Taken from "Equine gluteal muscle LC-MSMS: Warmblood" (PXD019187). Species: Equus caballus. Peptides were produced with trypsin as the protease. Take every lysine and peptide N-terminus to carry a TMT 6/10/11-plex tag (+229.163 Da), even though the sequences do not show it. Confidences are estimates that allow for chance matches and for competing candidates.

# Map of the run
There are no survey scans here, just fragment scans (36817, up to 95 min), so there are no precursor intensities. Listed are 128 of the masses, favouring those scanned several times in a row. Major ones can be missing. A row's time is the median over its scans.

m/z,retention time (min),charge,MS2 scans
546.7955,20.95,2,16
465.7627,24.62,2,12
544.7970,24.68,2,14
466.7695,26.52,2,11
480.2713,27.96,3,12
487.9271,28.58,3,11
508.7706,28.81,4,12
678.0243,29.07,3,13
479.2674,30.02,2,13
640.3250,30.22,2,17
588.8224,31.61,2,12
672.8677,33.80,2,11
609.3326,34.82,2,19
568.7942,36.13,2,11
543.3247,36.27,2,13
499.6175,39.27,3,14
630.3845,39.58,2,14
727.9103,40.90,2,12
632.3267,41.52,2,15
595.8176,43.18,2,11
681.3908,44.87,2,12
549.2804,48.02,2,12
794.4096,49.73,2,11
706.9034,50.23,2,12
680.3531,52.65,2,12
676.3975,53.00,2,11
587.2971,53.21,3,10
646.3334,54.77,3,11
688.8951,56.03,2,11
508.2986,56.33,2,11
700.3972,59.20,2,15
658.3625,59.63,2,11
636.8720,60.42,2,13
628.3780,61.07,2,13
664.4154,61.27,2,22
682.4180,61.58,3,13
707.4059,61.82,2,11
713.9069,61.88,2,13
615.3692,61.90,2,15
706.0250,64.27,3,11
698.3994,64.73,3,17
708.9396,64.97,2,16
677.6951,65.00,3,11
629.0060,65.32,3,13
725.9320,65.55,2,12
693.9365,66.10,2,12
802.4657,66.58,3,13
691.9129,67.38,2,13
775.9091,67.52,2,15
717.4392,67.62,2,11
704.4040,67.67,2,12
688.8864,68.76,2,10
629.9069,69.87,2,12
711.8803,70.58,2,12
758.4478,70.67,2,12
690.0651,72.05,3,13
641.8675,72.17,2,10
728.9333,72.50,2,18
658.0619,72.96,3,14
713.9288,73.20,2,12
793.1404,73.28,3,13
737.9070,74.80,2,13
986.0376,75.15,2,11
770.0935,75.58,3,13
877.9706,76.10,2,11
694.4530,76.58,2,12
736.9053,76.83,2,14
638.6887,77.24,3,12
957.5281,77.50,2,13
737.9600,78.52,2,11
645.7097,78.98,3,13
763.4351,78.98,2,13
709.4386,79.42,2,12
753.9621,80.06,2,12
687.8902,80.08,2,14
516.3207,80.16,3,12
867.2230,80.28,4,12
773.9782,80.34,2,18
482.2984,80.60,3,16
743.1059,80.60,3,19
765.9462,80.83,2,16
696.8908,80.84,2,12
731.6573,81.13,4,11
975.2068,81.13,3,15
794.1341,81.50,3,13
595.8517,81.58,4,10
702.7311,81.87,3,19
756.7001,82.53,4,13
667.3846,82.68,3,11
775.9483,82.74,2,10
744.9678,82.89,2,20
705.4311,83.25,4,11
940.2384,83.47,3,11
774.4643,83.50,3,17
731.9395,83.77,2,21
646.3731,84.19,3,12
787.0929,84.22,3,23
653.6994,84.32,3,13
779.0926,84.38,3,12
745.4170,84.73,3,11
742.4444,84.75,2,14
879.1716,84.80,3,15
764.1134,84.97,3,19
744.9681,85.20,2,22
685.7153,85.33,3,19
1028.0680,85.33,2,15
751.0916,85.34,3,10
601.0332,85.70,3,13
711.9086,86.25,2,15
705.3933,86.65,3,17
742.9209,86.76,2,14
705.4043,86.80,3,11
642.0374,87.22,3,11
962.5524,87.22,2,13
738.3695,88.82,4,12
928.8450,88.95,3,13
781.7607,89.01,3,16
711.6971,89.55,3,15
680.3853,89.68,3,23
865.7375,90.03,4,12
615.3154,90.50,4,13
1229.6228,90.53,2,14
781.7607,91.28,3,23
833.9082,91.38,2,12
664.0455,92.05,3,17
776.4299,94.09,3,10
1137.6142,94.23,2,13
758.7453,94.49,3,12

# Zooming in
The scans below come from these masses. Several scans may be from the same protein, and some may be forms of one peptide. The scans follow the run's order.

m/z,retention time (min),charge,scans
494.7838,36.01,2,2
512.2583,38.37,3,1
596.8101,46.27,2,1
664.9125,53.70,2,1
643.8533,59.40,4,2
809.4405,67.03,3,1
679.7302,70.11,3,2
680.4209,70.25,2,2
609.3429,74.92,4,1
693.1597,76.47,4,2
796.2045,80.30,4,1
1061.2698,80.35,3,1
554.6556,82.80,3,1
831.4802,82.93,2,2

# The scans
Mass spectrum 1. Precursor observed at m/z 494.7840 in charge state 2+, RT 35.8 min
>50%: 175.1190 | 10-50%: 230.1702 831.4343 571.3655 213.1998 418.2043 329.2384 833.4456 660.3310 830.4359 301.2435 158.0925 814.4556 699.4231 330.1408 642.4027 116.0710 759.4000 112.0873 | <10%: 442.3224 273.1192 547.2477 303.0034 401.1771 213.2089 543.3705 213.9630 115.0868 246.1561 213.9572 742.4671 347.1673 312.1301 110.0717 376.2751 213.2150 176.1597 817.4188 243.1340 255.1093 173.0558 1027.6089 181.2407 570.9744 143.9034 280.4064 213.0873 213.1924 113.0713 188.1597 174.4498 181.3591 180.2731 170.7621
Putative IDs:
- VLEAGDR (0.99)
From: Titin (TTN, A0A5F5PKC5)
Peak identities: imm. R-NH3 (112.09), y1-NH3 (158.09), internal-GD (173.06), y1 (175.12), intact tag (230.17), internal-LE (243.13), y2-NH3 (273.12), a1 (301.24), b1 (329.24), y3-NH3 (330.14), y3 (347.17), y4-NH3 (401.18), y4 (418.20), b2 (442.32), a3 (543.37), y5 (547.25), b3 (571.37), b4 (642.40), y6 (660.33), b5 (699.42), b6 (814.46)

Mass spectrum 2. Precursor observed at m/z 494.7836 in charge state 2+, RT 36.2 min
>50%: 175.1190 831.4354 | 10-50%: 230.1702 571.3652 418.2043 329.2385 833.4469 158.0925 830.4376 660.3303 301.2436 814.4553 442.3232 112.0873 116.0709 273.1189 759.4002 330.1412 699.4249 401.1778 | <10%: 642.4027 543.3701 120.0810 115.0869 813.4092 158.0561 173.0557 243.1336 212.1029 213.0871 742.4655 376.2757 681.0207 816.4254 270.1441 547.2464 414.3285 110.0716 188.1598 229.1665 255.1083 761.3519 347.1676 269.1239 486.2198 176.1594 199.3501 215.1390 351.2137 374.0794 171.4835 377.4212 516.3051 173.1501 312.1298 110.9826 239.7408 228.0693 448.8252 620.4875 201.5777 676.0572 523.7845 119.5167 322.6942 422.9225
Same precursor as scan 1 and at about the same time. Recurring here: that scan's b4, b5, b6, y1, y3, y4, y5 and y6.
Putative IDs:
- VLEAGDR (0.99)
From: Titin (TTN, A0A5F5PKC5)
Peak identities: imm. R-NH3 (112.09), y1-NH3 (158.09), internal-GD (173.06), y1 (175.12), internal-LE-CO (215.14), intact tag (230.17), internal-LE (243.13), y2-NH3 (273.12), a1 (301.24), b1 (329.24), y3-NH3 (330.14), y3 (347.17), y4-NH3 (401.18), a2 (414.33), y4 (418.20), b2 (442.32), a3 (543.37), y5 (547.25), b3 (571.37), b4 (642.40), y6 (660.33), b5 (699.42), b6 (814.46)

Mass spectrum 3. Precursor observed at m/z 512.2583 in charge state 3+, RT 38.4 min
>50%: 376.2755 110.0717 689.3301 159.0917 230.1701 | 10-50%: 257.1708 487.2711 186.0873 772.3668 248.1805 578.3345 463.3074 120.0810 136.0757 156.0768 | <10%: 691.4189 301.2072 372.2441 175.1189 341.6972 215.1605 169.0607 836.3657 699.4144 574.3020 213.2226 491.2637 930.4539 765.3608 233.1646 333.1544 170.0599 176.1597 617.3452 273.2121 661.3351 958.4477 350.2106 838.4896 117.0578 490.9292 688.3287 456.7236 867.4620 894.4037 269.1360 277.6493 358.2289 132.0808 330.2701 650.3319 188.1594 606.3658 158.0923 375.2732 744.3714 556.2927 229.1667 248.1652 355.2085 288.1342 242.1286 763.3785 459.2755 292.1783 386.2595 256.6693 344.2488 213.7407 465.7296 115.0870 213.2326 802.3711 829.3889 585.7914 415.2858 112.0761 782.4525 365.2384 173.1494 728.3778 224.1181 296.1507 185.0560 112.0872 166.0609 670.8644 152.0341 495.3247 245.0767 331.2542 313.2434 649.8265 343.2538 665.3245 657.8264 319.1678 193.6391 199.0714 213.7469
Putative IDs:
- AADSDM[Oxidation]WHK (0.99)
From: Titin (TTN, A0A5F5PKC5)
Peak identities: imm. H (110.07), imm. W (159.09), intact tag (230.17), y2^2 (257.17), a1 (273.21), b1 (301.21), y3-NH3^2 (341.70), a2 (344.25), y3^2 (350.21), b2 (372.24), y1 (376.28), a3 (459.28), b3 (487.27), p-CH4SO^3 (490.93), p-CH4SO^3+i (491.26), y2-H2O (495.32), b4-H2O (556.29), b4 (574.30), a5 (661.34), b5 (689.33), y3 (699.41), b6-CH4SO (772.37), y4-CH4SO (782.45), b6 (836.37), b7-CH4SO (958.45)

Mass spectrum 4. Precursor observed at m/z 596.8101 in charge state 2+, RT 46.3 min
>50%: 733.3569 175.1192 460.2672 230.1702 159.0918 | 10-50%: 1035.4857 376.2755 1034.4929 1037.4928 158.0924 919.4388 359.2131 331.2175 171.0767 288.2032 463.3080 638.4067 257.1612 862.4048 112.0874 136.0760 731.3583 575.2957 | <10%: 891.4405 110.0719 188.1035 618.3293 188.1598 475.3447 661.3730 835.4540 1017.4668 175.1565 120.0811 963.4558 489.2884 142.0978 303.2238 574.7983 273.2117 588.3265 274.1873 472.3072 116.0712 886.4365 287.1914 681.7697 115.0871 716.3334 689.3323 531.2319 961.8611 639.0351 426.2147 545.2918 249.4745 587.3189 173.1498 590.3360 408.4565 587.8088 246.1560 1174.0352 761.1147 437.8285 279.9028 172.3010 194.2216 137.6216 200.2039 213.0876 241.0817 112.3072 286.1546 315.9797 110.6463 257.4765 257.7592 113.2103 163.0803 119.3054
Putative IDs:
- TGTEDWVR (0.99)
From: Titin (TTN, A0A5F5PKC5)
Peak identities: imm. R-NH3 (112.09), y1-NH3 (158.09), imm. W (159.09), y1 (175.12), intact tag (230.17), y2-NH3 (257.16), y2 (274.19), internal-WV (286.15), a1 (303.22), b1 (331.22), y3 (460.27), b3 (489.29), y4 (575.30), p-H2O^2 (587.81), a4 (590.34), b4 (618.33), b5 (733.36), y7 (862.40), a6 (891.44), b6 (919.44)

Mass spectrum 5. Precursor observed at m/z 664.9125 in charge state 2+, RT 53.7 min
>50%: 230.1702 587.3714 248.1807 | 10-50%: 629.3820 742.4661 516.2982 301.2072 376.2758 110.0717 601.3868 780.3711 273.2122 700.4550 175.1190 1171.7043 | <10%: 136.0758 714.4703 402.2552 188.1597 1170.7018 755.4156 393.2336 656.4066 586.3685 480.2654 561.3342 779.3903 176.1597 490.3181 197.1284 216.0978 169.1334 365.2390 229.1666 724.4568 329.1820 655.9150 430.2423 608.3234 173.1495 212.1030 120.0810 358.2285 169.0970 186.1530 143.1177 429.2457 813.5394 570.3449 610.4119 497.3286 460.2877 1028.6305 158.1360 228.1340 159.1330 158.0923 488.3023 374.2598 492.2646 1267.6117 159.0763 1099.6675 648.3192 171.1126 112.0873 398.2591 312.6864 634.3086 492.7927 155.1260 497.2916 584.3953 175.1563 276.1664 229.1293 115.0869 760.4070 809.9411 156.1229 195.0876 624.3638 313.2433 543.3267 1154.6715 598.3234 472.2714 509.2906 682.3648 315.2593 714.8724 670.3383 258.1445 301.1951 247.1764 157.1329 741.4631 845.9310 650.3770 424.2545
Putative IDs:
- ATNLIPNK (0.99)
From: Titin (TTN, A0A5F5PKC5)
Peak identities: internal-PN (212.10), internal-TN (216.10), internal-NL (228.13), intact tag (230.17), a1 (273.21), b1 (301.21), internal-TNL (329.18), a2 (374.26), y1 (376.28), b2 (402.26), a3 (488.30), y2 (490.32), b3 (516.30), y3-NH3 (570.34), y3 (587.37), a4 (601.39), b4 (629.38), p-H2O^2 (655.92), p-NH3^2 (656.41), y4 (700.46), a5 (714.47), b5-H2O (724.46), b5 (742.47), y5 (813.54), y7 (1028.63)

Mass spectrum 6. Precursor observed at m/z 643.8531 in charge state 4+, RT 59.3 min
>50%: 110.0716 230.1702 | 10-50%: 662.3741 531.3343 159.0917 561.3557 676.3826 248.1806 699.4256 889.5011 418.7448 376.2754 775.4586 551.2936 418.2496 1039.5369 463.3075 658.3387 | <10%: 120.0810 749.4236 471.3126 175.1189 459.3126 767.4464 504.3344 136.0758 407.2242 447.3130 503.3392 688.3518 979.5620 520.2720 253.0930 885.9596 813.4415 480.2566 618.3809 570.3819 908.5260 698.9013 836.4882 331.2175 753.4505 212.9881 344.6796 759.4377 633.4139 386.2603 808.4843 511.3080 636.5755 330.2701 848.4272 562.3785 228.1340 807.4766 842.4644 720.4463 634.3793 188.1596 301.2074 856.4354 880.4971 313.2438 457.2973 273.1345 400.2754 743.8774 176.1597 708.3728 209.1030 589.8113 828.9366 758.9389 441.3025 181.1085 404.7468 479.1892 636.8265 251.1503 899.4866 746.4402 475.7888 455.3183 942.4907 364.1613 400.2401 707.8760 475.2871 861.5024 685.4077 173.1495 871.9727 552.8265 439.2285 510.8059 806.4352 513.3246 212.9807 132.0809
Putative IDs:
- TSIMLNWTKPEHDGGAK (0.99)
From: Titin (TTN, A0A5F5PKC5)
Peak identities: imm. H (110.07), imm. W (159.09), internal-LN (228.13), intact tag (230.17), internal-HD (253.09), b1 (331.22), internal-PEH (364.16), y1 (376.28), b2-H2O (400.24), y6^2 (407.22), b2 (418.25), internal-TK-H2O (441.30), y2 (447.31), internal-KP (455.32), internal-TK (459.31), internal-PEHD (479.19), a3 (503.34), y3 (504.33), b3-H2O (513.32), y8^2 (520.27), b3 (531.33), y4 (561.36), a4 (634.38), b4 (662.37), y5 (676.38), internal-TKPE (685.41), y9^2 (698.90), y10^2 (749.42), b9-NH3^2 (758.94), internal-NWTK (759.44), b9^2 (767.45), b5 (775.46), y6 (813.44), y11^2 (842.46), a6 (861.50), b11-NH3^2 (871.97), b11^2 (880.50), b6 (889.50), y12^2 (899.49), y7 (942.49), y8 (1039.54)

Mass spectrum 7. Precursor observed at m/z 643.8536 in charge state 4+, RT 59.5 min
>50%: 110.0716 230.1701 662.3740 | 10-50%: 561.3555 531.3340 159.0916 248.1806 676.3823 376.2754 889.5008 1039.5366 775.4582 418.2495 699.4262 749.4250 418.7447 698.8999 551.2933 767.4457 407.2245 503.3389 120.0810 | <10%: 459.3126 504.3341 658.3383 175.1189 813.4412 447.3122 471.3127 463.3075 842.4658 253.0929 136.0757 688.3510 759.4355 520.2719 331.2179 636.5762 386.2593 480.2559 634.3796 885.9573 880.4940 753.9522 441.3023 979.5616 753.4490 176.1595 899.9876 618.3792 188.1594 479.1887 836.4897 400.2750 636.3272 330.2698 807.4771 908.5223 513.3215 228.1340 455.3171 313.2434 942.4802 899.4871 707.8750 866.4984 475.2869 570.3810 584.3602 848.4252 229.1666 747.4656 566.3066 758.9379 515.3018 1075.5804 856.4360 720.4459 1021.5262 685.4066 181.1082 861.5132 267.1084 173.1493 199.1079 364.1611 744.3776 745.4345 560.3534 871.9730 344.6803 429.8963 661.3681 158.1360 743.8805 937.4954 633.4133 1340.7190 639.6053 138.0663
The same precursor as scan 6 and at about the same time. The peaks in common include scan 6's y6^2, y7, y8, y8^2, y9^2, y10^2, y11^2 and y12^2.
Putative IDs:
- TSIMLNWTKPEHDGGAK (0.99)
From: Titin (TTN, A0A5F5PKC5)
Peak identities: imm. H (110.07), imm. W (159.09), internal-LN (228.13), intact tag (230.17), internal-HD (253.09), internal-EH (267.11), b1 (331.22), internal-PEH (364.16), y1 (376.28), y6^2 (407.22), b2 (418.25), internal-TK-H2O (441.30), y2 (447.31), internal-KP (455.32), internal-TK (459.31), internal-PEHD (479.19), a3 (503.34), y3 (504.33), b3-H2O (513.32), y8^2 (520.27), b3 (531.33), y4 (561.36), internal-KPE (584.36), a4 (634.38), p-NH3^4 (639.61), b4 (662.37), y5 (676.38), internal-TKPE (685.41), y9^2 (698.90), a5 (747.47), y10^2 (749.43), b9-NH3^2 (758.94), internal-NWTK (759.44), b9^2 (767.45), b5 (775.46), y6 (813.44), y11^2 (842.47), a6 (861.51), b11-NH3^2 (871.97), b11^2 (880.49), b6 (889.50), y12^2 (899.49), y12^2+i (899.99), y7 (942.48), y8 (1039.54), b7 (1075.58)

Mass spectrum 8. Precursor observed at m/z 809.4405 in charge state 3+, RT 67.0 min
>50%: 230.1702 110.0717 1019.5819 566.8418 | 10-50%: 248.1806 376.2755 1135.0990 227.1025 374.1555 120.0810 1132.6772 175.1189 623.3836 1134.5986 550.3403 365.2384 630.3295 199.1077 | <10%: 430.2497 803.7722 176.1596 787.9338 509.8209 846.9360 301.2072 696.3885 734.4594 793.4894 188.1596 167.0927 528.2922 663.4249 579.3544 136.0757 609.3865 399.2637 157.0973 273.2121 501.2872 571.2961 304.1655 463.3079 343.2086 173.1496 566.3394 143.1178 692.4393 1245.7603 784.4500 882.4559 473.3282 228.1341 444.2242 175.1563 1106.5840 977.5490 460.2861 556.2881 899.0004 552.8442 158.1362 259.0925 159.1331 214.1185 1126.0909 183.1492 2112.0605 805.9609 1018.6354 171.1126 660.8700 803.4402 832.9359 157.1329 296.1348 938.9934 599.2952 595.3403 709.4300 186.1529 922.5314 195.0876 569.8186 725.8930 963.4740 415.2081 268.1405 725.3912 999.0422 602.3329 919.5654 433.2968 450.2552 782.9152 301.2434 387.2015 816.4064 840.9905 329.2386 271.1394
Putative IDs:
- AEAEWFKENEALSSK (0.99)
From: Titin (TTN, A0A5F5PKC5)
Peak identities: imm. F (120.08), intact tag (230.17), a1 (273.21), b1 (301.21), y1 (376.28), b2 (430.25), y2 (463.31), b3 (501.29), y3 (550.34), a4 (602.33), b4 (630.33), b7^2 (660.87), y4 (663.42), b8^2 (725.39), b8^2+i (725.89), y5 (734.46), p-H2O^3 (803.44), p-NH3^3 (803.77), y10^2 (805.96), b5 (816.41), b10^2 (846.94), b11^2 (882.46), y11^2 (899.00), b12^2 (938.99), b6 (963.47), y7 (977.55), y13^2 (999.04), y8 (1106.58)

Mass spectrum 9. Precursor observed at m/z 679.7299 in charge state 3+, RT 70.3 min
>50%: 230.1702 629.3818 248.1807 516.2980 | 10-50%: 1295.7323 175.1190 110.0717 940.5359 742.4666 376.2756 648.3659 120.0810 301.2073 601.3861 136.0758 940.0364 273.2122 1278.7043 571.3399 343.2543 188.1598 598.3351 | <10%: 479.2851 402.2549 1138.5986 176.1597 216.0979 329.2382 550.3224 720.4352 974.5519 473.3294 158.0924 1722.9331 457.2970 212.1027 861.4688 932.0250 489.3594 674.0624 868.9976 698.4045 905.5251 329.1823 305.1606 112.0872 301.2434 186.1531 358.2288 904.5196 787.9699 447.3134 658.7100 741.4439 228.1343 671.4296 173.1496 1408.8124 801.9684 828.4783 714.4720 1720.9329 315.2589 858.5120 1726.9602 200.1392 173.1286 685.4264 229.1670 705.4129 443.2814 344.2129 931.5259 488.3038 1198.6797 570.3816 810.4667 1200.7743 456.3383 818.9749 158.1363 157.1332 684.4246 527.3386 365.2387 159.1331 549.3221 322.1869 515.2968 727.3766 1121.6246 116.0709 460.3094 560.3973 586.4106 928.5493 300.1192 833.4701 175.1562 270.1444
Compared with scan 5, the neutral mass is about 708.36 Da heavier. The peaks in common include that scan's b1, b2, b3, b4 and b5. Moved by the same mass: scan 5's y2 to 1198.68 (y7 here), y3 to 1295.73 (y8 here), y4 to 1408.81 (y9 here).
Putative IDs:
- ATNLIPNKEYLFR (0.99)
From: Titin (TTN, A0A5F5PKC5)
Peak identities: imm. R-NH3 (112.09), imm. F (120.08), imm. Y (136.08), y1-NH3 (158.09), y1 (175.12), intact tag (230.17), a1 (273.21), b1 (301.21), y2-NH3 (305.16), y2 (322.19), internal-TNL (329.18), b2 (402.25), a3 (488.30), b3 (516.30), y4 (598.34), a4 (601.39), b4 (629.38), y8^2 (648.37), p-NH3^3 (674.06), internal-PNKE (698.40), a5 (714.47), b9^2 (720.44), y5 (727.38), b5 (742.47), b10^2 (801.97), b11^2 (858.51), internal-PNKEY (861.47), y12^2 (869.00), internal-PNKEYL (974.55), y7 (1198.68), y8-NH3 (1278.70), y8 (1295.73), y9 (1408.81)

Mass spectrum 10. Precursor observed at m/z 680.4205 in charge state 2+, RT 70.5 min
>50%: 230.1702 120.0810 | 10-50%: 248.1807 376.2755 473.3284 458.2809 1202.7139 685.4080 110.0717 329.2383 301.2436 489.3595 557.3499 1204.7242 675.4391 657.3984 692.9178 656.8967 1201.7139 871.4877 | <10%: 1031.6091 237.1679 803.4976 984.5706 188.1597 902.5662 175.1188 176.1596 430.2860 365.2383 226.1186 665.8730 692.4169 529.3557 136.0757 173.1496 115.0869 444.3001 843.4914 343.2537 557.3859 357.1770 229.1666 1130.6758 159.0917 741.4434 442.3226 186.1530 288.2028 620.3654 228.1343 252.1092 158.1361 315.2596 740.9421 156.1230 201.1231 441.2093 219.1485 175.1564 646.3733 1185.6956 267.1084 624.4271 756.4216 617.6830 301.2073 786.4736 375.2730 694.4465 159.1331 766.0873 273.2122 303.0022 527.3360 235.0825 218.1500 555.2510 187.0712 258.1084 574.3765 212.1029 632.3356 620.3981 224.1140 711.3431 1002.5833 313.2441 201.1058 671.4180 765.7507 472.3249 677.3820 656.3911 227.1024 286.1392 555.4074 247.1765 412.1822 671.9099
Putative IDs:
- VEVQWLK (0.99)
From: Titin (TTN, A0A5F5PKC5)
Peak identities: imm. W (159.09), intact tag (230.17), a1 (301.24), b1 (329.24), internal-EVQ (357.18), y1 (376.28), a2 (430.29), b2 (458.28), y2 (489.36), a3 (529.36), b3 (557.35), p-H2O^2 (671.42), p-NH3^2 (671.91), y3 (675.44), b4 (685.41), y4-NH3 (786.47), y4 (803.50), a5 (843.49), b5 (871.49), y5 (902.57), b6 (984.57), y6 (1031.61)

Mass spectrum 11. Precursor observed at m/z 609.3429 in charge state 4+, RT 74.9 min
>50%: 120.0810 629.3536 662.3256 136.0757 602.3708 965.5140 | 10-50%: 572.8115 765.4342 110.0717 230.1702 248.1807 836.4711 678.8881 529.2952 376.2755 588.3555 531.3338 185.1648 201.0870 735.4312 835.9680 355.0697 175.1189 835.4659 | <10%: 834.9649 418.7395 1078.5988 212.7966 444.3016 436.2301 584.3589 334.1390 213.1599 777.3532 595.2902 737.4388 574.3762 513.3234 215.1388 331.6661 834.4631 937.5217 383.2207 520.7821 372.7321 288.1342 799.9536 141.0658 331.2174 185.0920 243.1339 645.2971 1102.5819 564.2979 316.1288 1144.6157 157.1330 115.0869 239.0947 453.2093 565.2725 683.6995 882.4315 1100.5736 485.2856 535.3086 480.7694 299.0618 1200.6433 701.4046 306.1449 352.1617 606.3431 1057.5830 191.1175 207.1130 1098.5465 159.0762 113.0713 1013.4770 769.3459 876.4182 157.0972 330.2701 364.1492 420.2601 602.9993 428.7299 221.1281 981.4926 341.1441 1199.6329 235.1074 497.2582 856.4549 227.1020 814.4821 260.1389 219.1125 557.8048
Putative IDs:
- TLSAYAELVISPSERPDK (0.99)
From: Titin (TTN, A0A5F5PKC5)
Peak identities: imm. Y (136.08), internal-SA-H2O (141.07), internal-SP-CO (157.10), internal-SA (159.08), internal-SP (185.09), internal-LV-CO (185.16), internal-AE (201.09), internal-AY-CO (207.11), internal-LV (213.16), internal-EL-CO (215.14), intact tag (230.17), internal-AY (235.11), internal-EL (243.13), internal-AYA (306.14), b1 (331.22), internal-YAE (364.15), y4^2 (372.73), y1 (376.28), b2 (444.30), y6^2 (480.77), b3-H2O (513.32), y7-NH3^2 (520.78), y7^2 (529.30), b3 (531.33), y8-NH3^2 (564.30), y8^2 (572.81), a4 (574.38), b4-H2O (584.36), y3 (588.36), b4 (602.37), y9^2 (629.35), y10^2 (678.89), y11^2 (735.43), a5 (737.44), b5 (765.43), y12^2 (799.95), y13^2 (835.47), y13^2+i (835.97), b6 (836.47), a7 (937.52), b7 (965.51), y7 (1057.58), b8 (1078.60), y8 (1144.62)

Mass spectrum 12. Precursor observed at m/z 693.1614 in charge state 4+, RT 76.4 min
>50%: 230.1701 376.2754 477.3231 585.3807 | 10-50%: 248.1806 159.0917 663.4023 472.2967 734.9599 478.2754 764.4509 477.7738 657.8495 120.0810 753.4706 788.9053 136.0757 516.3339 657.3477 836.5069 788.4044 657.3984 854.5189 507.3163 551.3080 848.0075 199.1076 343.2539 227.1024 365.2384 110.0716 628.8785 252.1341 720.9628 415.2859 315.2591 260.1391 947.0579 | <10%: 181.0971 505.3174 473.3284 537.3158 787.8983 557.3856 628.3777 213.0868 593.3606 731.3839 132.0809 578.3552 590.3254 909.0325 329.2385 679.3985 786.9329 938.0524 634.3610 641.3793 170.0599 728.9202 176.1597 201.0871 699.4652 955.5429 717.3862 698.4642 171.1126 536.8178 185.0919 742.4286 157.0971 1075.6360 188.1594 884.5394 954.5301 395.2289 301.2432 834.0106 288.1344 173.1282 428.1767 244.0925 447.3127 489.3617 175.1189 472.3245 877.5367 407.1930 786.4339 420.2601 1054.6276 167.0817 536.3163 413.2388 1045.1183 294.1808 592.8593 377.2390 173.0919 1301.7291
Putative IDs:
- IELPATVTGKPEPTITWTK (0.99)
From: Titin (TTN, A0A5F5PKC5)
Peak identities: imm. W (159.09), intact tag (230.17), a1 (315.26), b1 (343.25), y1 (376.28), internal-PTIT (413.24), b2 (472.30), y2 (477.32), internal-TGK (516.33), a3 (557.39), b3 (585.38), internal-GKPE (641.38), y3 (663.40), b10^2 (734.96), b5 (753.47), y4 (764.45), b6-H2O (836.51), b12^2 (848.01), b6 (854.52), y5 (877.54), y12^2 (909.03), b14-H2O^2 (938.05), b14^2 (947.06), b16-H2O^2 (1045.12), b8 (1054.63), y7 (1075.64), y9 (1301.73)

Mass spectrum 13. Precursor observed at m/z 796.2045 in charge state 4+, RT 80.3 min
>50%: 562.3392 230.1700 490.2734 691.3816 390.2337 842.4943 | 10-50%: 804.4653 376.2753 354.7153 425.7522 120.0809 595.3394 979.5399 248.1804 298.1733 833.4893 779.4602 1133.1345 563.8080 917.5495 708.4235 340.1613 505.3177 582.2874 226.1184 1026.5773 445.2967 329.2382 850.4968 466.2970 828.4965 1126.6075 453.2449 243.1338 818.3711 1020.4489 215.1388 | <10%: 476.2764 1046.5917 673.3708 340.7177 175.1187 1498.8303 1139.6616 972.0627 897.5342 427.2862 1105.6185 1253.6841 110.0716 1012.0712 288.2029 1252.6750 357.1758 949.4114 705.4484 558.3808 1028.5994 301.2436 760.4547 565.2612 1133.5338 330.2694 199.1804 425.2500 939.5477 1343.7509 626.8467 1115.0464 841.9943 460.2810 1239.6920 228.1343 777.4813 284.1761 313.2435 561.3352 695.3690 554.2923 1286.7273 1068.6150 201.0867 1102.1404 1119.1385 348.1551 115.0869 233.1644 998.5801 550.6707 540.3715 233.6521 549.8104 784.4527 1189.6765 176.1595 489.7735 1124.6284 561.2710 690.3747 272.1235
Putative IDs:
- VHELAAEFISKPQNLEILEGEK (0.99)
From: Titin (TTN, A0A5F5PKC5)
Peak identities: imm. H (110.07), imm. F (120.08), internal-AE (201.09), internal-EL-CO (215.14), internal-PQ (226.12), internal-NL (228.13), intact tag (230.17), b2^2 (233.65), internal-EL (243.13), internal-AAE (272.12), b3^2 (298.17), a1 (301.24), b1 (329.24), internal-PQN (340.16), internal-AEF (348.16), b4^2 (354.72), internal-NLE (357.18), y1 (376.28), b5^2 (390.23), b6^2 (425.75), internal-SK-H2O (427.29), internal-SK (445.30), internal-PQNL (453.24), b2 (466.30), b7^2 (490.27), y2 (505.32), internal-ISK-H2O (540.37), internal-ISK (558.38), y3 (562.34), b8^2 (563.81), internal-PQNLE (582.29), b3 (595.34), y4-H2O (673.37), y4 (691.38), internal-PQNLEI (695.37), internal-FISK (705.45), b4 (708.42), b5 (779.46), y5 (804.47), b11-H2O^2 (833.49), b11^2 (842.49), b6 (850.50), y6 (917.55), y13^2 (972.06), b7 (979.54), b14^2 (1012.07), y14^2 (1028.60), y7 (1046.59), b15^2 (1068.62), y15^2 (1102.14), b16-NH3^2 (1124.63), b8 (1126.61), b16^2 (1133.13), b17^2 (1189.68), b9 (1239.69), y11 (1498.83)

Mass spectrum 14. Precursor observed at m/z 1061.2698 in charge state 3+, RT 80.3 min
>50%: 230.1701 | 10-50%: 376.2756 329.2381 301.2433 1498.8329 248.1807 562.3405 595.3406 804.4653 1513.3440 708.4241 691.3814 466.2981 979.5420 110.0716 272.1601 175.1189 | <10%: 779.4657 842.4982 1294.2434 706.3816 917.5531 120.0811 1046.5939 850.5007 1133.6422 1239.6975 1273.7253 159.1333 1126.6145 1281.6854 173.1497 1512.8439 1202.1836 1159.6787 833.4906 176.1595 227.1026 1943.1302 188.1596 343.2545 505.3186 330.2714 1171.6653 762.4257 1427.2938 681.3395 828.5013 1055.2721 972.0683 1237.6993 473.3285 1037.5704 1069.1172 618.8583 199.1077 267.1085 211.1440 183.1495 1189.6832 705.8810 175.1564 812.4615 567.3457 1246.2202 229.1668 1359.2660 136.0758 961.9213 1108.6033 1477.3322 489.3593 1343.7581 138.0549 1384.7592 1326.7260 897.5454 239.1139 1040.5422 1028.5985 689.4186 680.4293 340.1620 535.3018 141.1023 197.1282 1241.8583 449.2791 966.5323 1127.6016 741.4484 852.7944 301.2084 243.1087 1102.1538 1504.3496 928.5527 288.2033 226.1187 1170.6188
The same neutral mass as scan 13, at another charge and at about the same time. Recurring here: that scan's y3, y4, y5, y6, y7, y11, y13^2 and y14^2.
Putative IDs:
- VHELAAEFISKPQNLEILEGEK (0.99)
From: Titin (TTN, A0A5F5PKC5)
Peak identities: imm. H (110.07), imm. F (120.08), internal-PQ (226.12), intact tag (230.17), internal-HE-CO (239.11), internal-QN (243.11), internal-HE (267.11), a1 (301.24), b1 (329.24), internal-PQN (340.16), y1 (376.28), b2 (466.30), y2 (505.32), y3 (562.34), a3 (567.35), b3 (595.34), a4 (680.43), y4 (691.38), b4 (708.42), b5 (779.47), y5 (804.47), b11-H2O^2 (833.49), b11^2 (842.50), b6 (850.50), y6 (917.55), y12^2 (928.55), y13^2 (972.07), b7 (979.54), y14^2 (1028.60), y7 (1046.59), p-H2O^3 (1055.27), b8-H2O (1108.60), b8 (1126.61), b8+i (1127.60), y8 (1159.68), b17^2 (1189.68), y17^2 (1202.18), y18^2 (1237.70), b9 (1239.70), b18^2 (1246.22), y9 (1273.73), y19^2 (1294.24), b10 (1326.73), y10-NH3 (1384.76), y21^2 (1427.29), y11 (1498.83), y13 (1943.13)

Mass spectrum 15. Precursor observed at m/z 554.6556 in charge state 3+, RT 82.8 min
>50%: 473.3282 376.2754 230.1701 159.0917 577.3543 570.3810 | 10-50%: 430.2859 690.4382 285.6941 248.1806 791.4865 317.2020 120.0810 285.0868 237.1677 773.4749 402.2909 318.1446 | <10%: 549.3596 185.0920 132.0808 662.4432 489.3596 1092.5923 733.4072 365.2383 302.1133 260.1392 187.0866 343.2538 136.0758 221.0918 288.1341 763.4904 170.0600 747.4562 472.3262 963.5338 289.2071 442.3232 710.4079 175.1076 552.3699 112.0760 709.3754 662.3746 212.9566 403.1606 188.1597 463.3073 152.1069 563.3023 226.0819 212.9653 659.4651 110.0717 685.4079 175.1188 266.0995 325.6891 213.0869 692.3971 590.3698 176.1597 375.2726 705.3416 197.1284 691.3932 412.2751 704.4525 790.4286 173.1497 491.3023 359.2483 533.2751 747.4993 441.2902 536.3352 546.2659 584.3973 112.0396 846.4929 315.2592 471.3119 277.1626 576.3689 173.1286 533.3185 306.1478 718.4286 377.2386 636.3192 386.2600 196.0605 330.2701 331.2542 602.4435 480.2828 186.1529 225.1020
Putative IDs:
- SIFLTWDPPK (0.99)
From: Titin (TTN, A0A5F5PKC5)
Peak identities: imm. F (120.08), imm. W (159.09), internal-DP-CO (185.09), internal-DP (213.09), intact tag (230.17), y2^2 (237.17), internal-TW-CO (260.14), y3^2 (285.69), internal-TW (288.13), a1 (289.21), internal-WD (302.11), b1 (317.20), y1-NH3 (359.25), y1 (376.28), a2 (402.29), internal-TWD (403.16), b2-H2O (412.28), b2 (430.29), y2 (473.33), a3 (549.36), y3-H2O (552.37), y3 (570.38), b3 (577.35), a4 (662.44), y4 (685.41), b4 (690.44), a5 (763.49), b5-H2O (773.47), b5 (791.49), b7 (1092.59)

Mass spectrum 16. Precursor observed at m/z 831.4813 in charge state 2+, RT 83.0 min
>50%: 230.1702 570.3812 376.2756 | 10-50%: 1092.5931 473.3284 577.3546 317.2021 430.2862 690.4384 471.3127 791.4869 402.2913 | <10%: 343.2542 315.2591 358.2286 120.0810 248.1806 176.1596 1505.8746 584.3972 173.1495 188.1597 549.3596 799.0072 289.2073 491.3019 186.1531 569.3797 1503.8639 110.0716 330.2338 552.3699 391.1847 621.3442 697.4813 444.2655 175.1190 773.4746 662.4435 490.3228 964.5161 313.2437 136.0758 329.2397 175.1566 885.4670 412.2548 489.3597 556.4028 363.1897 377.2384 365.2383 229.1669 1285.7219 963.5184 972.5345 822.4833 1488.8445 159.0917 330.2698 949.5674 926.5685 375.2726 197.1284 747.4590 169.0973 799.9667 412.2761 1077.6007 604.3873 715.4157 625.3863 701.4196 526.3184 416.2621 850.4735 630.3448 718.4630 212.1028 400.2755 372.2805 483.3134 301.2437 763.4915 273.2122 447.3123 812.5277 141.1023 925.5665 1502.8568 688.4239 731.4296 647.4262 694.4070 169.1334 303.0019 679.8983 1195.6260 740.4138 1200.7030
Same neutral mass as scan 15, at another charge and at about the same time. Recurring here: scan 15's b2, b3, b4, b5, b7, y1, y2 and y3.
Putative IDs:
- SIFLTWDPPK (0.99)
From: Titin (TTN, A0A5F5PKC5)
Peak identities: imm. F (120.08), imm. W (159.09), intact tag (230.17), a1 (289.21), b1 (317.20), y1 (376.28), a2 (402.29), b2-H2O (412.28), b2 (430.29), y2 (473.33), a3 (549.36), y3-H2O (552.37), y3 (570.38), b3 (577.35), a4 (662.44), b4 (690.44), a5 (763.49), b5-H2O (773.47), b5 (791.49), p-H2O^2 (822.48), y6 (972.53), b7 (1092.59)
Probably co-isolated: IQLINNMLDK (2+), giving b2 (471.31), y2 (491.30), b3 (584.40), y3 (604.39), b4 (697.48), b6 (925.57), y6 (963.52)

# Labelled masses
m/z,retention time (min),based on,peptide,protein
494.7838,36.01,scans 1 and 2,VLEAGDR,TTN
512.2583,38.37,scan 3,AADSDM[Oxidation]WHK,TTN
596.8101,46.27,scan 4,TGTEDWVR,TTN
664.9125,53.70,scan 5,ATNLIPNK,TTN
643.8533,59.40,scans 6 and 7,TSIMLNWTKPEHDGGAK,TTN
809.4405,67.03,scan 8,AEAEWFKENEALSSK,TTN
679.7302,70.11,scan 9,ATNLIPNKEYLFR,TTN
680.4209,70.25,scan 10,VEVQWLK,TTN
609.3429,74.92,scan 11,TLSAYAELVISPSERPDK,TTN
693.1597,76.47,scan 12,IELPATVTGKPEPTITWTK,TTN
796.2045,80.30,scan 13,VHELAAEFISKPQNLEILEGEK,TTN
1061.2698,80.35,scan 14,VHELAAEFISKPQNLEILEGEK,TTN
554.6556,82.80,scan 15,SIFLTWDPPK,TTN
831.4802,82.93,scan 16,SIFLTWDPPK,TTN

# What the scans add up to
- Scans 1, 2, 3, 4, 5, 6, 7, 8, 9, 10, 11, 12, 13, 14, 15 and 16: 12 peptides of Titin (TTN, A0A5F5PKC5). These scans cover residues 13437-13458, 13830-13836, 13919-13933, 14324-14330, 14335-14352, 14493-14502, 14598-14616, 14714-14722, 14734-14746, 14888-14904 and 14915-14922 of its 34359 residues.